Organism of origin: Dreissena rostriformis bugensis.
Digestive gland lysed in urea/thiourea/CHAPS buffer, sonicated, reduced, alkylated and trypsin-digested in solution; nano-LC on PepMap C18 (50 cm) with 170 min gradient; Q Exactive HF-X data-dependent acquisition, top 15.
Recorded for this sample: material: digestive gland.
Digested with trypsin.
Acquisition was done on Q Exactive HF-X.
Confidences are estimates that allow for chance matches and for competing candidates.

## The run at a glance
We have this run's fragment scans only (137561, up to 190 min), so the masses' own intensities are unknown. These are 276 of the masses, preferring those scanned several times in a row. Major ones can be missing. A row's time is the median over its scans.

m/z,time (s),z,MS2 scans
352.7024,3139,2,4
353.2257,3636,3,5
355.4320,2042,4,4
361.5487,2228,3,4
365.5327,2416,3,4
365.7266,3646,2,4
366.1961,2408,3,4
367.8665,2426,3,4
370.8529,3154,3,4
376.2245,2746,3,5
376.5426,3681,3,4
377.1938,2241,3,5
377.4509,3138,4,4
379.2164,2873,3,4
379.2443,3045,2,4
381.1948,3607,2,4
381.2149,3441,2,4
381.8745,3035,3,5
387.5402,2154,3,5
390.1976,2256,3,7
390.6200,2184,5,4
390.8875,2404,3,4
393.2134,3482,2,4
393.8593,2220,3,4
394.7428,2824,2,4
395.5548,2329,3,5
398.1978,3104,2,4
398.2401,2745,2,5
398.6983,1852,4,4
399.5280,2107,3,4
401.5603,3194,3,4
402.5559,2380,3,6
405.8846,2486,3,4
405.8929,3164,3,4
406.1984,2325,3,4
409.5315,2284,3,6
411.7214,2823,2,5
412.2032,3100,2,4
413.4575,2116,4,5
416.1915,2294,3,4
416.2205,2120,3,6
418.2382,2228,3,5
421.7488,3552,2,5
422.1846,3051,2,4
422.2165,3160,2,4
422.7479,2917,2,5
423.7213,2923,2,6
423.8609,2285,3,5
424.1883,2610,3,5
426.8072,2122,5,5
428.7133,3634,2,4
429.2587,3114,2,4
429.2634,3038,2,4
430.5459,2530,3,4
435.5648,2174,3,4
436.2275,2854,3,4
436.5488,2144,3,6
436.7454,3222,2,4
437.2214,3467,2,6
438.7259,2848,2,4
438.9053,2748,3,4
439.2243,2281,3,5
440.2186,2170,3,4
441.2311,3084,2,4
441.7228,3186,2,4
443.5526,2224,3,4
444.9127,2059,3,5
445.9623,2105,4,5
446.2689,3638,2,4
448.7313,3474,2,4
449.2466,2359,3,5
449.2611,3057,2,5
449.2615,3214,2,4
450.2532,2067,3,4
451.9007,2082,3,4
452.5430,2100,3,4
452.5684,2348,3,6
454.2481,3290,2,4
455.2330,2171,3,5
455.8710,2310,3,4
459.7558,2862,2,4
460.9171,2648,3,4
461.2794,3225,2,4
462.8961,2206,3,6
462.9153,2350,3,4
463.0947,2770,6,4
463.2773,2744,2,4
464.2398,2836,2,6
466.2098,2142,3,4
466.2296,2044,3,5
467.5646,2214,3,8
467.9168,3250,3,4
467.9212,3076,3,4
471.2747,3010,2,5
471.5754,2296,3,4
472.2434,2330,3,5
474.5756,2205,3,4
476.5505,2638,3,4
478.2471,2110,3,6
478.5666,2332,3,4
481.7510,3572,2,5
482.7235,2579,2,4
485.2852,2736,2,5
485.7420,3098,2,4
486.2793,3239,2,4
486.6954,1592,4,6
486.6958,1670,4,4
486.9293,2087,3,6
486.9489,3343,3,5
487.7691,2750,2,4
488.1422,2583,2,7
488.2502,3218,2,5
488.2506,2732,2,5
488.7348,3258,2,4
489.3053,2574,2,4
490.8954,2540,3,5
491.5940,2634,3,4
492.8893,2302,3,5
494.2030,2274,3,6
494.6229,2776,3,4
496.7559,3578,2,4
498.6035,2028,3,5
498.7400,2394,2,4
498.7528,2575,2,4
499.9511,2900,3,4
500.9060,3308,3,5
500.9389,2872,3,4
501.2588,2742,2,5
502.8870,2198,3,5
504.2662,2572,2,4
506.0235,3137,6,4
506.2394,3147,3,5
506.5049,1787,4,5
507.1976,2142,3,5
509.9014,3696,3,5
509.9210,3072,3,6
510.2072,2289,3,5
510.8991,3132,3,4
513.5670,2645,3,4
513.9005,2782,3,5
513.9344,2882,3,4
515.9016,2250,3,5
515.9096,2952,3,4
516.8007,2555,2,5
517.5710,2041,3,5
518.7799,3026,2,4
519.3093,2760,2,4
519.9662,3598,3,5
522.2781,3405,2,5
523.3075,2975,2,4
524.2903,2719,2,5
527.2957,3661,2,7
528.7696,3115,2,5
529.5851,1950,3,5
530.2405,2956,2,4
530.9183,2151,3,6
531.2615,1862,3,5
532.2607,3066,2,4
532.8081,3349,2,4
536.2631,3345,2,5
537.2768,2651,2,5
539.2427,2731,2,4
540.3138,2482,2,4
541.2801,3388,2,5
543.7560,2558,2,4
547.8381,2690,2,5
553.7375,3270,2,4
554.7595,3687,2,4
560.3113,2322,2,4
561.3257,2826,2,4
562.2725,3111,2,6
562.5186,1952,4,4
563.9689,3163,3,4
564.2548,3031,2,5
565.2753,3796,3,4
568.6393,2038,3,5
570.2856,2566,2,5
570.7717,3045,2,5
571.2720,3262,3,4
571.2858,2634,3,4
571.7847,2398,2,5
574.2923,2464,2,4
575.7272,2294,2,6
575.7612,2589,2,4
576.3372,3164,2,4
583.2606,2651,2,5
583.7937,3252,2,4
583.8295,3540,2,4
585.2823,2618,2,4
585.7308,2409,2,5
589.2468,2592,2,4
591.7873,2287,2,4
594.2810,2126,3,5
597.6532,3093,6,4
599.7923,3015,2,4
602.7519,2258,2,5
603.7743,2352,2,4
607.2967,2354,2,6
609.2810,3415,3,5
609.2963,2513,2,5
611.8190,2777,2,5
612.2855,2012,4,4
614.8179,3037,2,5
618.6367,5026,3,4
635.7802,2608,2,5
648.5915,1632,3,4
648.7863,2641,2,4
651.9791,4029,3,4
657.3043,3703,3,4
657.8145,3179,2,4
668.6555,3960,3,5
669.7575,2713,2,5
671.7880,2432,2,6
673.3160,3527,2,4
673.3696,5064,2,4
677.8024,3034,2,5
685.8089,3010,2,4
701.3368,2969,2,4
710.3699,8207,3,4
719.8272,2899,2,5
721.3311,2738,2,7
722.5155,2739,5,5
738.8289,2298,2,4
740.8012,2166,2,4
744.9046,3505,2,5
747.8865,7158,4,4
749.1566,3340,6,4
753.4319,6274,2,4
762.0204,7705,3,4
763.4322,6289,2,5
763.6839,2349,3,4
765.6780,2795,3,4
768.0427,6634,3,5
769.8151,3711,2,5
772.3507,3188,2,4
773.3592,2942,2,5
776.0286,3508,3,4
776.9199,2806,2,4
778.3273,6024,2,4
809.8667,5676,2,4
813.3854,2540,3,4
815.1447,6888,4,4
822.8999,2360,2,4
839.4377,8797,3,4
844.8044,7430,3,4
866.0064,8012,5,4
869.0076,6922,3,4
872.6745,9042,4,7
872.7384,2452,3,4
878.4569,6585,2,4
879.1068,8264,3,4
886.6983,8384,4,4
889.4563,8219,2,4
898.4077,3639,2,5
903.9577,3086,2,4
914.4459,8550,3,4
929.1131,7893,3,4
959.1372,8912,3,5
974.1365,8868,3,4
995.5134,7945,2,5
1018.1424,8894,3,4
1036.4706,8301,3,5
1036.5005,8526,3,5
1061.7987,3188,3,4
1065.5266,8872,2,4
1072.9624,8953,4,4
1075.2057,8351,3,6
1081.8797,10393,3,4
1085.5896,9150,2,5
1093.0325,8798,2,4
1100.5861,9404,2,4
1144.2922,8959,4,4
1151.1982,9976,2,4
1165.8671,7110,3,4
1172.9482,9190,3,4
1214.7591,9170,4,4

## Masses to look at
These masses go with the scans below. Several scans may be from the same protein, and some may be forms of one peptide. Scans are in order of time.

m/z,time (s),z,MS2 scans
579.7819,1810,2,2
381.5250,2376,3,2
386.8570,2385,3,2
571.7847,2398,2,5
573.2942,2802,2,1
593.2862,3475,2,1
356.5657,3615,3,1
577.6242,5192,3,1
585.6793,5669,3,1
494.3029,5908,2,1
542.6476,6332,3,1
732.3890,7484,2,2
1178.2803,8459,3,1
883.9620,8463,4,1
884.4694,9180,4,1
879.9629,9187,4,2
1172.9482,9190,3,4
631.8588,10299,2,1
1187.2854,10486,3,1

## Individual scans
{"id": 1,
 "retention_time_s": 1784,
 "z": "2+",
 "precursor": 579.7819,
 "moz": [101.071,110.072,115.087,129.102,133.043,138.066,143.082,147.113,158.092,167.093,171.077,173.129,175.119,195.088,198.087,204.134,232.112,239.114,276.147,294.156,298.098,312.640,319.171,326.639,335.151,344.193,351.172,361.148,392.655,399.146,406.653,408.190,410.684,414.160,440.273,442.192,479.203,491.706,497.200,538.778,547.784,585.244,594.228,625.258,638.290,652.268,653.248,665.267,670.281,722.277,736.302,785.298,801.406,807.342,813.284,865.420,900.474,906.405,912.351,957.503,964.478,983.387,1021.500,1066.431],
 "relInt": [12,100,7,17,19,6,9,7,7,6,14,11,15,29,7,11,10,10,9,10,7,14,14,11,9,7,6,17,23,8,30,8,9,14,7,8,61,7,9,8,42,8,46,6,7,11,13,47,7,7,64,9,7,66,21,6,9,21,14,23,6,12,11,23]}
Peaks accounted for:
110.072 immonium H
129.102 y1-H2O
147.113 y1
167.093 a2
195.088 b2
204.134 y2
276.147 b3-H2O
294.156 b3
344.193 y4-CH4SO
351.172 y3
408.190 y4
547.784 parent-CH4SO 2+
638.290 b6
801.406 y8-CH4SO
900.474 y9-CH4SO
957.503 y10-CH4SO
964.478 y9
1021.500 y10
Proposed peptide: HGVETNLGM[Oxidation]GK, probability 99%
From: Malate dehydrogenase (DPMN_015917, A0A9D4S426, Dreissena polymorpha)

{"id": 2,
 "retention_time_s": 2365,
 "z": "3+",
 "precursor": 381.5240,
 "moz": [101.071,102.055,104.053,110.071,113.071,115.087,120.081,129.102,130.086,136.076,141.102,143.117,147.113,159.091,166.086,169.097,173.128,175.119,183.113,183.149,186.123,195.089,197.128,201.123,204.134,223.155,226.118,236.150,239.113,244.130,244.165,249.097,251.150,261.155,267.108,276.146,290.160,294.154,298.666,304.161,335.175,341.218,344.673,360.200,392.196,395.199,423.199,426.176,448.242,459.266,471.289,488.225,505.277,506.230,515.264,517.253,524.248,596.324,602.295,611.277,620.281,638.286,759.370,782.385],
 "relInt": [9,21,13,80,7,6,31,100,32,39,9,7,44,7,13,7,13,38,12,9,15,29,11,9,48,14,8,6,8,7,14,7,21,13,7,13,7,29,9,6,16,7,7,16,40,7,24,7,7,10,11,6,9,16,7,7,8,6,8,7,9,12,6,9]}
Against scan 1, this peptide measures about 16.00 Da lighter. Shared peaks include that scan's b2, b3, b6, y1 and y2. Moved by the same mass: that scan's y3 to 335.175, y4 to 392.196.
Peaks accounted for:
102.055 immonium E
104.053 immonium M
110.071 immonium H
129.102 y1-H2O
130.086 y1-NH3
147.113 y1
186.123 y2-H2O
195.089 b2
204.134 y2
276.146 b3-H2O
294.154 b3
335.175 y3
392.196 y4
423.199 b4
505.277 y5
506.230 b5-H2O
524.248 b5
602.295 y6-NH3
620.281 b6-H2O
638.286 b6
Proposed peptide: HGVETNLGMGK, probability 99%
From: Malate dehydrogenase (DPMN_015917, A0A9D4S426, Dreissena polymorpha)

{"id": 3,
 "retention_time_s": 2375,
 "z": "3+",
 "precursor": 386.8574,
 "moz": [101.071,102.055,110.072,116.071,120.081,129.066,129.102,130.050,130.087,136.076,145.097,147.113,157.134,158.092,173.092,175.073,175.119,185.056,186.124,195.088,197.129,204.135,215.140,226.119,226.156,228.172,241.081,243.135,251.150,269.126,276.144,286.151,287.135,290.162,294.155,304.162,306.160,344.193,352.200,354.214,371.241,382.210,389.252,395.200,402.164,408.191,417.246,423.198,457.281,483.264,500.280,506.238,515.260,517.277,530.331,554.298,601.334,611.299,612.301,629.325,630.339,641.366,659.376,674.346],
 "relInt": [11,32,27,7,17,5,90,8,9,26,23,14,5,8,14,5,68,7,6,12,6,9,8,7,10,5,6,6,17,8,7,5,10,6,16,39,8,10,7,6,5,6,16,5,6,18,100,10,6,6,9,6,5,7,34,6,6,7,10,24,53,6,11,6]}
Same neutral mass as scan 1, in a different charge state, but 10 min later. The peaks in common include scan 1's b2, b3, y1, y2 and y4.
Peaks accounted for:
102.055 immonium E
110.072 immonium H
129.102 y1-H2O
130.087 y1-NH3
147.113 y1
186.124 y2-H2O
195.088 b2
204.135 y2
276.144 b3-H2O
294.155 b3
344.193 y4-CH4SO
408.191 y4
423.198 b4
506.238 b5-H2O
Proposed peptide: HGVETNLGM[Oxidation]GK, probability 90%
From: Malate dehydrogenase (DPMN_015917, A0A9D4S426, Dreissena polymorpha)

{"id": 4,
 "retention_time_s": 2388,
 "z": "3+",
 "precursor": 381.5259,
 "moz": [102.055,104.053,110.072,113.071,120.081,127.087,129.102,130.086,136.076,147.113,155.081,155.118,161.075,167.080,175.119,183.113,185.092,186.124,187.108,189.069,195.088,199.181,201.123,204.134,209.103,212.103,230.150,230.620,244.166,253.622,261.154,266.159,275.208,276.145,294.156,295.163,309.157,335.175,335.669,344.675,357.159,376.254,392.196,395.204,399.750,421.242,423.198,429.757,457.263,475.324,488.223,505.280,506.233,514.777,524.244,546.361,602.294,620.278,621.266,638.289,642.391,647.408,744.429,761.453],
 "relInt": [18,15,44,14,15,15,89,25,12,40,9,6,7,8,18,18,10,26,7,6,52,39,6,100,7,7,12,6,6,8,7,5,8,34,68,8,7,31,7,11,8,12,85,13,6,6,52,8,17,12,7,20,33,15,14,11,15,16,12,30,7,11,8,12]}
Same precursor as scan 2 and at about the same time. Shared peaks include scan 2's b4, b5, b6, y1, y2, y3, y4 and y5.
Peaks accounted for:
102.055 immonium E
104.053 immonium M
110.072 immonium H
129.102 y1-H2O
130.086 y1-NH3
147.113 y1
161.075 internal GM-CO
186.124 y2-H2O
187.108 y2-NH3
189.069 internal GM
195.088 b2
204.134 y2
212.103 b4 2+
253.622 b5-H2O 2+
266.159 a3
276.145 b3-H2O
294.156 b3
335.175 y3
392.196 y4
395.204 a4
423.198 b4
505.280 y5
506.233 b5-H2O
524.244 b5
602.294 y6-NH3
620.278 b6-H2O
621.266 b6-NH3
638.289 b6
Proposed peptide: HGVETNLGMGK, probability 99%
From: Malate dehydrogenase (DPMN_015917, A0A9D4S426, Dreissena polymorpha)
Likely interfering peptide: LIGPNTAVTKK, charge 3, m/z 381.24; its peaks: y2 275.208, y3 376.254, y4 475.324, y5 546.361, y6 647.408, y7 761.453

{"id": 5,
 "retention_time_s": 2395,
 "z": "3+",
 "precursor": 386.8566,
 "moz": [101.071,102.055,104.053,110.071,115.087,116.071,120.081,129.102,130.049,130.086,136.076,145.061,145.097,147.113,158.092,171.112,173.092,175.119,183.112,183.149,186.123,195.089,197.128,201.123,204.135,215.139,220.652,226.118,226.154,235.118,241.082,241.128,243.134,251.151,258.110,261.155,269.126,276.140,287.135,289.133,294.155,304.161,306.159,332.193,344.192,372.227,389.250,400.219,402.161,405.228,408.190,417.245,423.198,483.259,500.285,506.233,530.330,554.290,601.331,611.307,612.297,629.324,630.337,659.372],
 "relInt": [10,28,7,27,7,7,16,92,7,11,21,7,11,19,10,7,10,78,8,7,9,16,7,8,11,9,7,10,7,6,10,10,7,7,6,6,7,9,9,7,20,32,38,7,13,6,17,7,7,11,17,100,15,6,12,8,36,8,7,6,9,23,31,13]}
Same neutral mass as scan 1, at another charge, but 10 min later. The peaks in common include that scan's b2, b3, y1, y2 and y4.
Peaks accounted for:
102.055 immonium E
104.053 immonium M
110.071 immonium H
129.102 y1-H2O
130.086 y1-NH3
147.113 y1
186.123 y2-H2O
195.089 b2
204.135 y2
276.140 b3-H2O
294.155 b3
344.192 y4-CH4SO
408.190 y4
423.198 b4
506.233 b5-H2O
Proposed peptide: HGVETNLGM[Oxidation]GK, probability 99%
From: Malate dehydrogenase (DPMN_015917, A0A9D4S426, Dreissena polymorpha)

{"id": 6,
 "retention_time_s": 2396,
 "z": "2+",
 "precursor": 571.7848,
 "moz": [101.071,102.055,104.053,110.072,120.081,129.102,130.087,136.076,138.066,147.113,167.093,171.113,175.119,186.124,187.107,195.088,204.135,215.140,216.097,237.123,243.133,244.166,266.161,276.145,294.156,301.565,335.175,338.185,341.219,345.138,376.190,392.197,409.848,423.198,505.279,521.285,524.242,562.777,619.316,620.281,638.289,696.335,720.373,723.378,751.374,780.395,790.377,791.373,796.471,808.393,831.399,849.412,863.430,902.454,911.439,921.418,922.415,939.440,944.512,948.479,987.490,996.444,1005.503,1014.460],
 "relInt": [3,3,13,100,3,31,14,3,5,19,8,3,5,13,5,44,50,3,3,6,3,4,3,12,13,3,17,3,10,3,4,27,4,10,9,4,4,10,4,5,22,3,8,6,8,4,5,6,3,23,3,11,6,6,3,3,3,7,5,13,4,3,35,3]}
The same neutral mass as scan 4, in a different charge state and at about the same time. Recurring here: that scan's b4, b5, b6, y1, y2, y3, y4 and y5.
Peaks accounted for:
102.055 immonium E
104.053 immonium M
110.072 immonium H
129.102 y1-H2O
130.087 y1-NH3
147.113 y1
167.093 a2
171.113 internal LG
186.124 y2-H2O
187.107 y2-NH3
195.088 b2
204.135 y2
216.097 internal TN
266.161 a3
276.145 b3-H2O
294.156 b3
335.175 y3
345.138 internal ETN
376.190 b7 2+
392.197 y4
423.198 b4
505.279 y5
524.242 b5
562.777 parent-H2O 2+
619.316 y6
620.281 b6-H2O
638.289 b6
720.373 y7
723.378 a7
751.374 b7
780.395 a8
790.377 b8-H2O
791.373 b8-NH3
808.393 b8
831.399 y8-H2O
849.412 y8
911.439 a9
921.418 b9-H2O
922.415 b9-NH3
939.440 b9
948.479 y9
987.490 y10-H2O
1005.503 y10
Proposed peptide: HGVETNLGMGK, probability 99%
From: Malate dehydrogenase (DPMN_015917, A0A9D4S426, Dreissena polymorpha)

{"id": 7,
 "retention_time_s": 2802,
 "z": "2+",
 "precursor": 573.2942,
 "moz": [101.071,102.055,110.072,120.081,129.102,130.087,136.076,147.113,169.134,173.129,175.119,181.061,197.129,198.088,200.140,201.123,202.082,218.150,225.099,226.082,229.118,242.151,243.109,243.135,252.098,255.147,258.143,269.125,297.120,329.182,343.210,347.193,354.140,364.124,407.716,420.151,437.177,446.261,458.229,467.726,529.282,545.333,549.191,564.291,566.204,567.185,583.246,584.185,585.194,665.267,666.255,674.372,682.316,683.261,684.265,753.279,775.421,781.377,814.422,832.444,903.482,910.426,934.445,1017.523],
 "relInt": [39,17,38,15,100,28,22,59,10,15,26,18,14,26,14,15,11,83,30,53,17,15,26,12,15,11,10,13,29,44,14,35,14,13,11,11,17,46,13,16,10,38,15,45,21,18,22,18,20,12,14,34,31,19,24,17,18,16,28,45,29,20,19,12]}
Peaks accounted for:
101.071 a1
102.055 immonium E
129.102 y1-H2O
130.087 y1-NH3
147.113 y1
200.140 y2-H2O
201.123 y2-NH3
218.150 y2
225.099 b2-H2O
226.082 b2-NH3
229.118 internal EV
243.109 b2
297.120 b3-NH3
329.182 y3-H2O
347.193 y3
354.140 b4-NH3
407.716 y8-H2O 2+
446.261 y4
545.333 y5
564.291 parent-H2O 2+
583.246 b6-H2O
674.372 y6
682.316 b7-H2O
775.421 y7
781.377 b8-H2O
832.444 y8
903.482 y9
910.426 b9-H2O
1017.523 y10
Proposed peptide: QNAGTEVVEAK, probability 99%
From: Malate dehydrogenase (DPMN_015917, A0A9D4S426, Dreissena polymorpha)

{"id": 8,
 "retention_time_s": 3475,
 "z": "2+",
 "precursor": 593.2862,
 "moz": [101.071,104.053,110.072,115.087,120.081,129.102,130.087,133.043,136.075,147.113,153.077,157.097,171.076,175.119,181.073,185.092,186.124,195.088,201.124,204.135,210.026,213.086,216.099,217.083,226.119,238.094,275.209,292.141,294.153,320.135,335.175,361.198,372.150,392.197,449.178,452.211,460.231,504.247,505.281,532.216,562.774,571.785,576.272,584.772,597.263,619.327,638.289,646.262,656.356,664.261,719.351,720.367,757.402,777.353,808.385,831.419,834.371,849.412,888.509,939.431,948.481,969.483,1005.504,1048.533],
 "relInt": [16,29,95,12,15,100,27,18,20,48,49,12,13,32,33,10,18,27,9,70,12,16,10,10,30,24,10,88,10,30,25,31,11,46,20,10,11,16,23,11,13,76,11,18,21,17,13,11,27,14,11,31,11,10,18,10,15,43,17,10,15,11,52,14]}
Against scan 4, this peptide measures about 43.00 Da heavier. Recurring here: scan 4's y1, y2, y3, y4 and y5. Moved by the same mass: scan 4's b2 to 238.094.
Peaks accounted for:
104.053 immonium M
110.072 immonium H
129.102 y1-H2O
130.087 y1-NH3
147.113 y1
153.077 a1
157.097 internal GV
181.073 b1
186.124 y2-H2O
204.135 y2
216.099 internal TN
238.094 b2
335.175 y3
392.197 y4
505.281 y5
584.772 parent-NH3 2+
619.327 y6
720.367 y7
777.353 b7-NH3
834.371 b8-NH3
849.412 y8
948.481 y9
1005.504 y10
Proposed peptide: [Carbamyl]-HGVETNLGMGK, probability 90%
From: Malate dehydrogenase (DPMN_015917, A0A9D4S426, Dreissena polymorpha)

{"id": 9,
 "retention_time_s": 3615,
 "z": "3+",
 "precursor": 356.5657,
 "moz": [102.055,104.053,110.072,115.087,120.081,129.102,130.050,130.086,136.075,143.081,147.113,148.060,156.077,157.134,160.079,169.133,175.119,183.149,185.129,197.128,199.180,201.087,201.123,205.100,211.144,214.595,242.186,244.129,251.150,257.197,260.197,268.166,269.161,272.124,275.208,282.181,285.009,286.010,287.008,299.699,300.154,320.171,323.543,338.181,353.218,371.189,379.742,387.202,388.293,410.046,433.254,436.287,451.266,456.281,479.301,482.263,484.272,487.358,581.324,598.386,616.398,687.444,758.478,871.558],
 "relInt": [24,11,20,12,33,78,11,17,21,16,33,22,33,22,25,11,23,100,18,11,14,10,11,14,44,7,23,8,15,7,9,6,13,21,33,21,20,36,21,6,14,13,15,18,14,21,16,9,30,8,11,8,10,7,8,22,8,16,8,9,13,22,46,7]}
Peaks accounted for:
102.055 immonium E
129.102 y1-H2O
130.086 y1-NH3
147.113 y1
169.133 a2
197.128 b2
257.197 y2-H2O
272.124 internal AAE
275.208 y2
282.181 internal PIA
299.699 y5-H2O 2+
300.154 internal AEV
323.543 y9 3+
353.218 internal PIAA
371.189 internal AAEV
379.742 y7 2+
388.293 y3
436.287 y8 2+
482.263 internal PIAAE
487.358 y4
581.324 b6
598.386 y5-H2O
616.398 y5
687.444 y6
758.478 y7
871.558 y8
Proposed peptide: VPIAAEVLKK, probability 99%
From: Malate dehydrogenase (DPMN_015917, A0A9D4S426, Dreissena polymorpha)

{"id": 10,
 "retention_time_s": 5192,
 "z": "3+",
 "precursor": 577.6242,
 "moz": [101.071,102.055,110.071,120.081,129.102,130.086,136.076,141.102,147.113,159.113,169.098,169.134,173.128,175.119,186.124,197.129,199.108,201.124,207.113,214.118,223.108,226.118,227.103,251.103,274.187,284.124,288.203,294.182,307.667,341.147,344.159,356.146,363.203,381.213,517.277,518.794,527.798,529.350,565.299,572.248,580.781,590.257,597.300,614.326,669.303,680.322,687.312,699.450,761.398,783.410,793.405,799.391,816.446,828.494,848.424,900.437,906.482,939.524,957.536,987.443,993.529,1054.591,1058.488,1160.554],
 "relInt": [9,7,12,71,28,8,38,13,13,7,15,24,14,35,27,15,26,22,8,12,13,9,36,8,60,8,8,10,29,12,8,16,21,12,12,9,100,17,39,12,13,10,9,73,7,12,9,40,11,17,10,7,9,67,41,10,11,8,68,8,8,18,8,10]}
Peaks accounted for:
101.071 immonium Q
120.081 immonium F
173.128 a2
175.119 y1
201.124 b2
274.187 y2
294.182 internal PPV
307.667 y5 2+
341.147 internal PQD
381.213 internal PPVS
517.277 y4
572.248 b5-H2O
590.257 b5
597.300 y5-NH3
614.326 y5
669.303 b6-H2O
687.312 b6
761.398 y6
848.424 y7
Proposed peptide: ISQC[Carbamidomethyl]TPPVSFPQDVR, probability 99%
From: Malate dehydrogenase (DPMN_015917, A0A9D4S426, Dreissena polymorpha)

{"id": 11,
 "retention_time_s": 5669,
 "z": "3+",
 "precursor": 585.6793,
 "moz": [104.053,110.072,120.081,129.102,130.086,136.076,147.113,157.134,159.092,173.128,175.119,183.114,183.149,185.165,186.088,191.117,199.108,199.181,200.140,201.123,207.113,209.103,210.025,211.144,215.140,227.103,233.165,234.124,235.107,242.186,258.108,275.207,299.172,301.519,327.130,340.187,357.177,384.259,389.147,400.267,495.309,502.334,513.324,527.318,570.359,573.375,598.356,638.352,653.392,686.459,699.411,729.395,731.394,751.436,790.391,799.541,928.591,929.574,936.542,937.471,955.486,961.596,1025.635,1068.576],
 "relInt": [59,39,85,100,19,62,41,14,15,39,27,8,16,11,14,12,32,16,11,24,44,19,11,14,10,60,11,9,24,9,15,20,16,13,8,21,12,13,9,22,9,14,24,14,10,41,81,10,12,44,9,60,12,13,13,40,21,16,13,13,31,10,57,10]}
Peaks accounted for:
104.053 immonium M
129.102 y1-H2O
130.086 y1-NH3
147.113 y1
242.186 b2
258.108 internal DAA
275.207 y2
299.172 internal LAN
340.187 internal PEL
357.177 internal VDAA
389.147 internal DAAM
400.267 y7 2+
502.334 y4
513.324 y9 2+
527.318 b5
570.359 a6
573.375 y5
598.356 b6
638.352 internal PELLAN
686.459 y6
729.395 b7
799.541 y7
928.591 y8
937.471 b9-H2O
955.486 b9
1025.635 y9
1068.576 b10
Proposed peptide: KLVDAAMPELLANIKK selected as M+1, probability 99%
From: Malate dehydrogenase (DPMN_015917, A0A9D4S426, Dreissena polymorpha)

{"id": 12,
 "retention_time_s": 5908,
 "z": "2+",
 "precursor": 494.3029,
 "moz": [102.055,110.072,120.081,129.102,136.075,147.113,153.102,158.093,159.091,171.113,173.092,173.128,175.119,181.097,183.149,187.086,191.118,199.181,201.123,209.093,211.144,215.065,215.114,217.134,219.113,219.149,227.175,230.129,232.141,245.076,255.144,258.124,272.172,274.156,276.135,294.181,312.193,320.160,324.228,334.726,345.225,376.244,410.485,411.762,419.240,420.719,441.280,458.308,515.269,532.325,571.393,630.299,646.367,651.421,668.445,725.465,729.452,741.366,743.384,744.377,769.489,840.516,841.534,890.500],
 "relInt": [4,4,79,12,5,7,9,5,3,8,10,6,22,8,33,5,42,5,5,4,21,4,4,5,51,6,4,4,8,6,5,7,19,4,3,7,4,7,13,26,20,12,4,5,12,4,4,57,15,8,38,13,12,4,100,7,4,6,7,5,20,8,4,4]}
Peaks accounted for:
120.081 immonium F
158.093 y1-NH3
171.113 internal LG
173.092 internal AT
175.119 y1
183.149 internal PI-CO
191.118 a2
199.181 internal IL-CO
211.144 internal PI
215.114 y2-NH3
219.113 b2
227.175 internal IL
232.141 y2
294.181 internal TPI-H2O
312.193 internal TPI
320.160 b3
324.228 internal PIL
334.726 y6 2+
345.225 y3
376.244 y7-H2O 2+
411.762 y8-H2O 2+
441.280 y4-NH3
458.308 y4
571.393 y5
651.421 y6-NH3
668.445 y6
769.489 y7
Proposed peptide: FATPILLGR, probability 99%
From: Malate dehydrogenase (DPMN_015917, A0A9D4S426, Dreissena polymorpha)

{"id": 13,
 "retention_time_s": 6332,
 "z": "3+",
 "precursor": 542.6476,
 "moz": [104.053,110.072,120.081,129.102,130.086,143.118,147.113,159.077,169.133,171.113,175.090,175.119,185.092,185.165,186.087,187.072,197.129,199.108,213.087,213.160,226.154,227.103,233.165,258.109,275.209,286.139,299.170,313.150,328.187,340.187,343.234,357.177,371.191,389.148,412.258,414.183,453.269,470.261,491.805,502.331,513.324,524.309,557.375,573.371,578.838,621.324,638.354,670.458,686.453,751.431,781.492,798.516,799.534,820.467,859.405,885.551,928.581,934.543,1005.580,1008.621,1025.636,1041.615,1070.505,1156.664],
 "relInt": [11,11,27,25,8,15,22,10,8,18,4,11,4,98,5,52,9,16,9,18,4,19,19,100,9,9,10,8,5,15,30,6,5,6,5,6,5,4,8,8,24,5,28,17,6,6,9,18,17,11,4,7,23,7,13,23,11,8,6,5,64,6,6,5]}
Peaks accounted for:
104.053 immonium M
129.102 y1-H2O
130.086 y1-NH3
147.113 y1
185.165 a2
213.160 b2
258.109 internal DAA
275.209 y2
286.139 internal VDA
299.170 internal LAN
328.187 b3
340.187 internal PEL
357.177 internal VDAA
389.148 internal DAAM
412.258 internal LLAN
453.269 internal PELL
470.261 b5
502.331 y4
513.324 y9 2+
524.309 internal PELLA
573.371 y5
578.838 y10 2+
638.354 internal PELLAN
686.453 y6
799.534 y7
928.581 y8
1008.621 y9-NH3
1025.636 y9
1156.664 y10
Proposed peptide: LVDAAMPELLANIKK, probability 99%
From: Malate dehydrogenase (DPMN_015917, A0A9D4S426, Dreissena polymorpha)

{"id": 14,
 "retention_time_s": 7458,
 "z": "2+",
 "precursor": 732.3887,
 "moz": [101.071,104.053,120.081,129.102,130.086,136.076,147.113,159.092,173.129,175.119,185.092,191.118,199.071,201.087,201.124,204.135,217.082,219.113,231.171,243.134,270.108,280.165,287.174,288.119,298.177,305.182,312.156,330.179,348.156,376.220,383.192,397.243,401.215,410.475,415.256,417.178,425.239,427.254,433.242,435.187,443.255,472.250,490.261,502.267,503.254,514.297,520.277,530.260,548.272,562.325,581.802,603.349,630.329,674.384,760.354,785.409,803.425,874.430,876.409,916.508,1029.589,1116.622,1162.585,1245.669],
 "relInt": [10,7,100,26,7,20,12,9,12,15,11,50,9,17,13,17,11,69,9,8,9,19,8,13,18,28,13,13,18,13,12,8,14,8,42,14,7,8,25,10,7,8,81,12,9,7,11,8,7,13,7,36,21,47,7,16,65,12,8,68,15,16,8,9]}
Peaks accounted for: -
Proposed peptide: unassigned

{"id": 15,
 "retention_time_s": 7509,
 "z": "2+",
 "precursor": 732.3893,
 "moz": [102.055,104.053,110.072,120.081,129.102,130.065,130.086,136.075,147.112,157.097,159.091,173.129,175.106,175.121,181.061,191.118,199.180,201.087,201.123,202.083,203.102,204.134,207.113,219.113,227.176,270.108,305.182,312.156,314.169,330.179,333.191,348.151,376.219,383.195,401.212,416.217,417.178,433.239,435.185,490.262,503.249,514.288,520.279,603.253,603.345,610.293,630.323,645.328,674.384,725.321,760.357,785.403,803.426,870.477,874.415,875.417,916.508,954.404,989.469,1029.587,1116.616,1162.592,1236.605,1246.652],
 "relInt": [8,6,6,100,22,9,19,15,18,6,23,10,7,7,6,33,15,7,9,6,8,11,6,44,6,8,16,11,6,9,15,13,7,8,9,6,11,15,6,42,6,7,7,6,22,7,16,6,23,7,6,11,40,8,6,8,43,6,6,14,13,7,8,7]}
Peaks accounted for: -
Proposed peptide: unknown

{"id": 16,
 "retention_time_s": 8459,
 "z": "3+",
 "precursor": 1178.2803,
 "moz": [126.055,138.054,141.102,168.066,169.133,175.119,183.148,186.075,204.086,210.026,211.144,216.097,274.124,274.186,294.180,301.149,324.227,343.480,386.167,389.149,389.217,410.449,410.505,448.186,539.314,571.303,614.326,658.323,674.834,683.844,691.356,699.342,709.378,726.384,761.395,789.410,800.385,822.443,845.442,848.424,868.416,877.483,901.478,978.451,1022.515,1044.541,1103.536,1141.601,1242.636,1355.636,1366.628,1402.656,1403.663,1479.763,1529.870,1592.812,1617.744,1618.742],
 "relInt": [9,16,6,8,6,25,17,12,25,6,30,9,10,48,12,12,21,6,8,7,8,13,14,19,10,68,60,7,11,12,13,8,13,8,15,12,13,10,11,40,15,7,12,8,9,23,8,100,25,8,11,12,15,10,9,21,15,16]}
Compared with scan 10, the neutral mass is about 1801.97 Da heavier. The peaks in common include scan 10's y1, y2, y5, y6 and y7.
Peaks accounted for:
175.119 y1
183.148 internal PI-CO
211.144 internal PI
216.097 internal SQ
274.186 y2
294.180 internal PPV
301.149 b3
324.227 internal PII
389.217 y3
448.186 b4
571.303 y10 2+
614.326 y5
658.323 b6
674.834 b14-H2O 2+
683.844 b14 2+
761.395 y6
800.385 y14-H2O 2+
845.442 b17 2+
848.424 y7
868.416 b9-NH3
1022.515 b10
1044.541 y9
1141.601 y10
1242.636 y11
1479.763 b15
Proposed peptide: SVNM[Oxidation]PIIGGHSGVTIIPLISQC[Carbamidomethyl]TPPVSFPQDVR, probability 99%
From: Malate dehydrogenase (DPMN_015917, A0A9D4S426, Dreissena polymorpha)

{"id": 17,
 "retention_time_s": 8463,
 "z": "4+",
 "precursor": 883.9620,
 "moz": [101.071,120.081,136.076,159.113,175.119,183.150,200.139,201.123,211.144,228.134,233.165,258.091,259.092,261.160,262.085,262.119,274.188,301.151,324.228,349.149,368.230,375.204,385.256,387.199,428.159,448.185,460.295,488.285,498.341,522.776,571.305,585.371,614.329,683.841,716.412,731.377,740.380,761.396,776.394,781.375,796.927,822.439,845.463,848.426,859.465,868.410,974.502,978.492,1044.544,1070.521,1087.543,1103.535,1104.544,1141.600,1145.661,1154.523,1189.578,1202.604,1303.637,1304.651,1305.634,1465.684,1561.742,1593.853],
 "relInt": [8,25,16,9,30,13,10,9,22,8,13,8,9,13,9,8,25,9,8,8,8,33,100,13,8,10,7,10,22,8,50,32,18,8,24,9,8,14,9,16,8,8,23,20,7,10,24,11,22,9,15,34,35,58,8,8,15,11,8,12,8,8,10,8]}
Same neutral mass as scan 16, in a different charge state and at about the same time. The peaks in common include scan 16's y1, y2, y5, y6, y7, y9, y10 and y10 2+.
Peaks accounted for:
101.071 immonium Q
120.081 immonium F
159.113 a2
175.119 y1
228.134 internal IGG
274.188 y2
301.151 b3
324.228 internal PII
448.185 b4
522.776 y9 2+
571.305 y10 2+
614.329 y5
683.841 b14 2+
731.377 b15-H2O 2+
740.380 b15 2+
761.396 y6
796.927 b16 2+
845.463 b17 2+
848.426 y7
1044.544 y9
1141.600 y10
Proposed peptide: SVNM[Oxidation]PIIGGHSGVTIIPLISQC[Carbamidomethyl]TPPVSFPQDVR, probability 90%
From: Malate dehydrogenase (DPMN_015917, A0A9D4S426, Dreissena polymorpha)

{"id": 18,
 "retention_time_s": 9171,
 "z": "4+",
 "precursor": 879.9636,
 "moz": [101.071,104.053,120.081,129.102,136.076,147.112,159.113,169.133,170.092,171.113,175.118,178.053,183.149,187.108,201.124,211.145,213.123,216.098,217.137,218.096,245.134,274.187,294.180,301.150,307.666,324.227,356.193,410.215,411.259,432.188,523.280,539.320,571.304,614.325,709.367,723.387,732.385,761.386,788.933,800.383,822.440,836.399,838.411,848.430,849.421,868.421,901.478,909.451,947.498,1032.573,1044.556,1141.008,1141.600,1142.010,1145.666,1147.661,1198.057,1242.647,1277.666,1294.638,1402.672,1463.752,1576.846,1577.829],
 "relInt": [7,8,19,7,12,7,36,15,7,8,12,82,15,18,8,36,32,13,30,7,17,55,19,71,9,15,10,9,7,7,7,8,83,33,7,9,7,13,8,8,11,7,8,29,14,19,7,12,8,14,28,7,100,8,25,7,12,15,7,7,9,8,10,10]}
Against scan 17, this peptide measures about 15.99 Da lighter. Recurring here: scan 17's y1, y2, y5, y6, y7, y9, y10 and y10 2+. Moved by the same mass, divided by the ion's charge: that scan's b4 to 432.188, b15 2+ to 732.385, b16 2+ to 788.933.
Peaks accounted for:
101.071 immonium Q
104.053 immonium M
120.081 immonium F
159.113 a2
171.113 internal IG
175.118 y1
183.149 internal PI-CO
187.108 b2
201.124 internal VT
211.145 internal PI
216.098 internal SQ
274.187 y2
294.180 internal PPV
301.150 b3
307.666 y5 2+
324.227 internal PII
411.259 internal PLIS
432.188 b4
539.320 internal PLISQ
571.304 y10 2+
614.325 y5
723.387 b15-H2O 2+
732.385 b15 2+
761.386 y6
788.933 b16 2+
800.383 y14-H2O 2+
848.430 y7
947.498 y8
1044.556 y9
1141.600 y10
1242.647 y11
1402.672 y12
1463.752 b15
1576.846 b16
Proposed peptide: SVNMPIIGGHSGVTIIPLISQC[Carbamidomethyl]TPPVSFPQDVR, probability 90%
From: Malate dehydrogenase (DPMN_015917, A0A9D4S426, Dreissena polymorpha)

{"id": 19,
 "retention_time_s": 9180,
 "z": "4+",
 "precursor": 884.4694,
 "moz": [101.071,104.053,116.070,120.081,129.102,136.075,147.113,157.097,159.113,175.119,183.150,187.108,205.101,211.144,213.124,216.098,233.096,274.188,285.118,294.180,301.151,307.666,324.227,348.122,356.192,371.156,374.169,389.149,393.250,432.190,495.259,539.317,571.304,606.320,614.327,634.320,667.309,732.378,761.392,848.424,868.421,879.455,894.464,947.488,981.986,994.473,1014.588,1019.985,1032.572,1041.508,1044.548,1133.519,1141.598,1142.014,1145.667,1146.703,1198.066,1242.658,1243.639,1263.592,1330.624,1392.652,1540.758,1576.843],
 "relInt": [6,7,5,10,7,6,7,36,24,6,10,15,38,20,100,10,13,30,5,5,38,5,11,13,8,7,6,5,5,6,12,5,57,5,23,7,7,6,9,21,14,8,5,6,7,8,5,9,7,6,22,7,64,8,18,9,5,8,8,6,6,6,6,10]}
Peaks accounted for:
101.071 immonium Q
104.053 immonium M
120.081 immonium F
129.102 internal GV-CO
157.097 internal GV
159.113 a2
175.119 y1
183.150 internal PI-CO
187.108 b2
211.144 internal PI
216.098 internal SQ
274.188 y2
294.180 internal PPV
301.151 b3
307.666 y5 2+
324.227 internal PII
432.190 b4
571.304 y10 2+
614.327 y5
732.378 b15 2+
761.392 y6
848.424 y7
879.455 parent-H2O 4+
947.488 y8
1044.548 y9
1141.598 y10
1242.658 y11
1576.843 b16
Proposed peptide: SVNMPIIGGHSGVTIIP[Oxidation]LISQC[Carbamidomethyl]TPPVSFPQDVR selected as M+2, probability 60%; else SVNMP[Oxidation]IIGGHSGVTIIPLISQC[Carbamidomethyl]TPPVSFPQDVR selected as M+2, probability 20%; else SVNMPIIGGH[Oxidation]SGVTIIPLISQC[Carbamidomethyl]TPPVSFPQDVR selected as M+2, probability 5%
Localization is not certain.
From: Malate dehydrogenase (DPMN_015917, A0A9D4S426, Dreissena polymorpha)

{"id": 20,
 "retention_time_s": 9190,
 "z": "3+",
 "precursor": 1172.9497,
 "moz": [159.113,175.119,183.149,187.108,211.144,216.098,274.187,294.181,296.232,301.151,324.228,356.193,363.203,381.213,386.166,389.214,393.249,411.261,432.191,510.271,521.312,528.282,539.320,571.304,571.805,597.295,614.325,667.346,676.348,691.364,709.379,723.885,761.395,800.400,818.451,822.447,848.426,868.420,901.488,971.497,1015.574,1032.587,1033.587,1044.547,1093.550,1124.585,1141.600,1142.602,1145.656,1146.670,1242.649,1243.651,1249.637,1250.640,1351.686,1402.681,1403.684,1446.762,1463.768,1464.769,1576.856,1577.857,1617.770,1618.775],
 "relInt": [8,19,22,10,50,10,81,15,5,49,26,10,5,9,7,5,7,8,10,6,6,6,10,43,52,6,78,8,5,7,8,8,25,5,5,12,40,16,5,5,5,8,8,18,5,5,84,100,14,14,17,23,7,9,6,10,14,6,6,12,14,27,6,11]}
The same neutral mass as scan 18, in a different charge state and at about the same time. Shared peaks include scan 18's y5, y6, y7, y9, y10, y10 2+, y11 and y12.
Peaks accounted for:
159.113 a2
175.119 y1
183.149 internal PI-CO
187.108 b2
211.144 internal PI
216.098 internal SQ
274.187 y2
294.181 internal PPV
301.151 b3
324.228 internal PII
381.213 internal PPVS
389.214 y3
411.261 internal PLIS
432.191 b4
528.282 internal PPVSF
539.320 internal PLISQ
571.304 y10 2+
571.805 y10 2+ isotope
597.295 y5-NH3
614.325 y5
761.395 y6
848.426 y7
1044.547 y9
1093.550 b11
1141.600 y10
1142.602 y10 isotope
1242.649 y11
1243.651 y11 isotope
1249.637 b13
1250.640 b13 isotope
1402.681 y12
1403.684 y12 isotope
1463.768 b15
1576.856 b16
1617.770 y14
1618.775 y14 isotope
Proposed peptide: SVNMPIIGGHSGVTIIPLISQC[Carbamidomethyl]TPPVSFPQDVR, probability 99%
From: Malate dehydrogenase (DPMN_015917, A0A9D4S426, Dreissena polymorpha)

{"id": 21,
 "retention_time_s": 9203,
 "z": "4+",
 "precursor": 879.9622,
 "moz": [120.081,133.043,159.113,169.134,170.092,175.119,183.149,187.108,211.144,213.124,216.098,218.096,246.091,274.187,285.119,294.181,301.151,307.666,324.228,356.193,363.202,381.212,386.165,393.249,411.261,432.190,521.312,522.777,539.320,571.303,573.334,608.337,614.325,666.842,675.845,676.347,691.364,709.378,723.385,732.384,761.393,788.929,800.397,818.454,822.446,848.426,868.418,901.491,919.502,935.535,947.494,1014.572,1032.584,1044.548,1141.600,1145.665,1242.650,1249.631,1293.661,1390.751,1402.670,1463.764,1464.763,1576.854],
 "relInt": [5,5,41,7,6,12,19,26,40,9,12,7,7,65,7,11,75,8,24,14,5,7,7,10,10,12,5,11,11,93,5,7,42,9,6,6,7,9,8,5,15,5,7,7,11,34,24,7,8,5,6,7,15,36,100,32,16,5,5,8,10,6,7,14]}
The same precursor as scan 18. The peaks in common include scan 18's y6, y7, y8, y9, y10, y10 2+, y11 and y12.
Peaks accounted for:
120.081 immonium F
133.043 immonium C(cam)
159.113 a2
175.119 y1
183.149 internal PI-CO
187.108 b2
211.144 internal PI
216.098 internal SQ
218.096 internal NM-CO
246.091 internal NM
274.187 y2
294.181 internal PPV
301.151 b3
307.666 y5 2+
324.228 internal PII
381.212 internal PPVS
411.261 internal PLIS
432.190 b4
522.777 y9 2+
539.320 internal PLISQ
571.303 y10 2+
614.325 y5
666.842 b14-H2O 2+
675.845 b14 2+
676.347 b14 2+ isotope
723.385 b15-H2O 2+
732.384 b15 2+
761.393 y6
788.929 b16 2+
848.426 y7
947.494 y8
1044.548 y9
1141.600 y10
1242.650 y11
1249.631 b13
1402.670 y12
1463.764 b15
1464.763 b15 isotope
1576.854 b16
Proposed peptide: SVNMPIIGGHSGVTIIPLISQC[Carbamidomethyl]TPPVSFPQDVR, probability 99%
From: Malate dehydrogenase (DPMN_015917, A0A9D4S426, Dreissena polymorpha)

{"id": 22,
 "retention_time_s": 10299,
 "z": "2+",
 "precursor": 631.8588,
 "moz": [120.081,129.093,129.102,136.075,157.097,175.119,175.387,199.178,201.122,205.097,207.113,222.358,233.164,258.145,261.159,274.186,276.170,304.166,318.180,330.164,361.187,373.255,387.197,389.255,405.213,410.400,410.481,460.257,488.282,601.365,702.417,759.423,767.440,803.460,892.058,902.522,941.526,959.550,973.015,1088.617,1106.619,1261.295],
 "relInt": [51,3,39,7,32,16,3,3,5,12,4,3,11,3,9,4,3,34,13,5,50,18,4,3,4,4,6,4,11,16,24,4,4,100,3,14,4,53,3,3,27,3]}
Peaks accounted for:
120.081 immonium F
129.102 a1
157.097 b1
175.119 y1
201.122 internal VT
205.097 internal FG
258.145 internal GVT
274.186 y2
276.170 a2
304.166 b2
330.164 internal TLD
361.187 b3
373.255 y3
405.213 internal FGVT
460.257 b4
488.282 y4
601.365 y5
702.417 y6
803.460 y7
902.522 y8
959.550 y9
1106.619 y10
Proposed peptide: [Carbamyl]-LFGVTTLDVVR, probability 85%
From: Malate dehydrogenase (DPMN_015917, A0A9D4S426, Dreissena polymorpha)

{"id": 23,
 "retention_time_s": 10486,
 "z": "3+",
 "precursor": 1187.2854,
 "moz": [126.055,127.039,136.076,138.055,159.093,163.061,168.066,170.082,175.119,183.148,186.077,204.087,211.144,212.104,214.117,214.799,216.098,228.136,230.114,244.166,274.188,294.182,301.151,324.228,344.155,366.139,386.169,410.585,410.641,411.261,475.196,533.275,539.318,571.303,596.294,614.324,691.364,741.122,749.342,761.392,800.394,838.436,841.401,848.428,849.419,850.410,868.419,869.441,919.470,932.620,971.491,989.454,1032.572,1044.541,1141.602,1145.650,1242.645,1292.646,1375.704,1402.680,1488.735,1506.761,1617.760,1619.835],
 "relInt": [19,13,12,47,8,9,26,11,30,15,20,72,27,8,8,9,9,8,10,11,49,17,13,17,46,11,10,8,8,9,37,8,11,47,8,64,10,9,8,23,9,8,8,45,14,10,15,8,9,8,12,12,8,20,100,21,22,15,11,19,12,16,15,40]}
Compared with scan 20, the neutral mass is about 43.01 Da heavier. The peaks in common include scan 20's y6, y7, y9, y10, y10 2+, y11, y12 and y14. Moved by the same mass: scan 20's b2 to 230.114, b3 to 344.155, b4 to 475.196, b13 to 1292.646, b15 to 1506.761.
Peaks accounted for:
175.119 y1
183.148 internal PI-CO
211.144 internal PI
212.104 b2-H2O
214.117 internal VN
216.098 internal SQ
230.114 b2
274.188 y2
294.182 internal PPV
324.228 internal PII
344.155 b3
411.261 internal PLIS
475.196 b4
539.318 internal PLISQ
571.303 y10 2+
614.324 y5
761.392 y6
800.394 y14-H2O 2+
848.428 y7
1044.541 y9
1141.602 y10
1242.645 y11
1292.646 b13
1375.704 b14-H2O
1402.680 y12
1488.735 b15-H2O
1506.761 b15
1617.760 y14
1619.835 b16
Proposed peptide: [Carbamyl]-SVNMPIIGGHSGVTIIPLISQC[Carbamidomethyl]TPPVSFPQDVR, probability 90%
From: Malate dehydrogenase (DPMN_015917, A0A9D4S426, Dreissena polymorpha)

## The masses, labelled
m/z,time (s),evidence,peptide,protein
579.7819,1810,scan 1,HGVETNLGM[Oxidation]GK,Malate dehydrogenase (A0A9D4S426)
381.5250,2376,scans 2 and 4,HGVETNLGMGK,Malate dehydrogenase (A0A9D4S426)
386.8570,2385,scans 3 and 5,HGVETNLGM[Oxidation]GK,Malate dehydrogenase (A0A9D4S426)
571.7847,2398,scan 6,HGVETNLGMGK,Malate dehydrogenase (A0A9D4S426)
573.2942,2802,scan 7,QNAGTEVVEAK,Malate dehydrogenase (A0A9D4S426)
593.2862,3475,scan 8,[Carbamyl]-HGVETNLGMGK,Malate dehydrogenase (A0A9D4S426)
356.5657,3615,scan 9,VPIAAEVLKK,Malate dehydrogenase (A0A9D4S426)
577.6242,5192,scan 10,ISQC[Carbamidomethyl]TPPVSFPQDVR,Malate dehydrogenase (A0A9D4S426)
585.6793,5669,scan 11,KLVDAAMPELLANIKK selected as M+1,Malate dehydrogenase (A0A9D4S426)
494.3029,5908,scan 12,FATPILLGR,Malate dehydrogenase (A0A9D4S426)
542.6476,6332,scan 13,LVDAAMPELLANIKK,Malate dehydrogenase (A0A9D4S426)
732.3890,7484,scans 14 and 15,unknown,-
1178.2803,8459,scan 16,SVNM[Oxidation]PIIGGHSGVTIIPLISQC[Carbamidomethyl]TPPVSFPQDVR,Malate dehydrogenase (A0A9D4S426)
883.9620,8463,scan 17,SVNM[Oxidation]PIIGGHSGVTIIPLISQC[Carbamidomethyl]TPPVSFPQDVR,Malate dehydrogenase (A0A9D4S426)
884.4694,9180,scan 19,SVNMPIIGGHSGVTIIP[Oxidation]LISQC[Carbamidomethyl]TPPVSFPQDVR selected as M+2 (site uncertain),Malate dehydrogenase (A0A9D4S426)
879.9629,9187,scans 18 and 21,SVNMPIIGGHSGVTIIPLISQC[Carbamidomethyl]TPPVSFPQDVR,Malate dehydrogenase (A0A9D4S426)
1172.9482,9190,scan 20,SVNMPIIGGHSGVTIIPLISQC[Carbamidomethyl]TPPVSFPQDVR,Malate dehydrogenase (A0A9D4S426)
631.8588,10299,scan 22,[Carbamyl]-LFGVTTLDVVR,Malate dehydrogenase (A0A9D4S426)
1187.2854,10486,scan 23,[Carbamyl]-SVNMPIIGGHSGVTIIPLISQC[Carbamidomethyl]TPPVSFPQDVR,Malate dehydrogenase (A0A9D4S426)

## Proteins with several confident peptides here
- Scans 1, 2, 3, 4, 5, 6, 7, 8, 9, 10, 11, 12, 13, 16, 17, 18, 19, 20, 21, 22 and 23: 9 peptides of Malate dehydrogenase (DPMN_015917, A0A9D4S426, Dreissena polymorpha). These scans cover residues 148-157, 166-176, 191-223, 231-241, 288-307 and 314-329 of its 337 residues.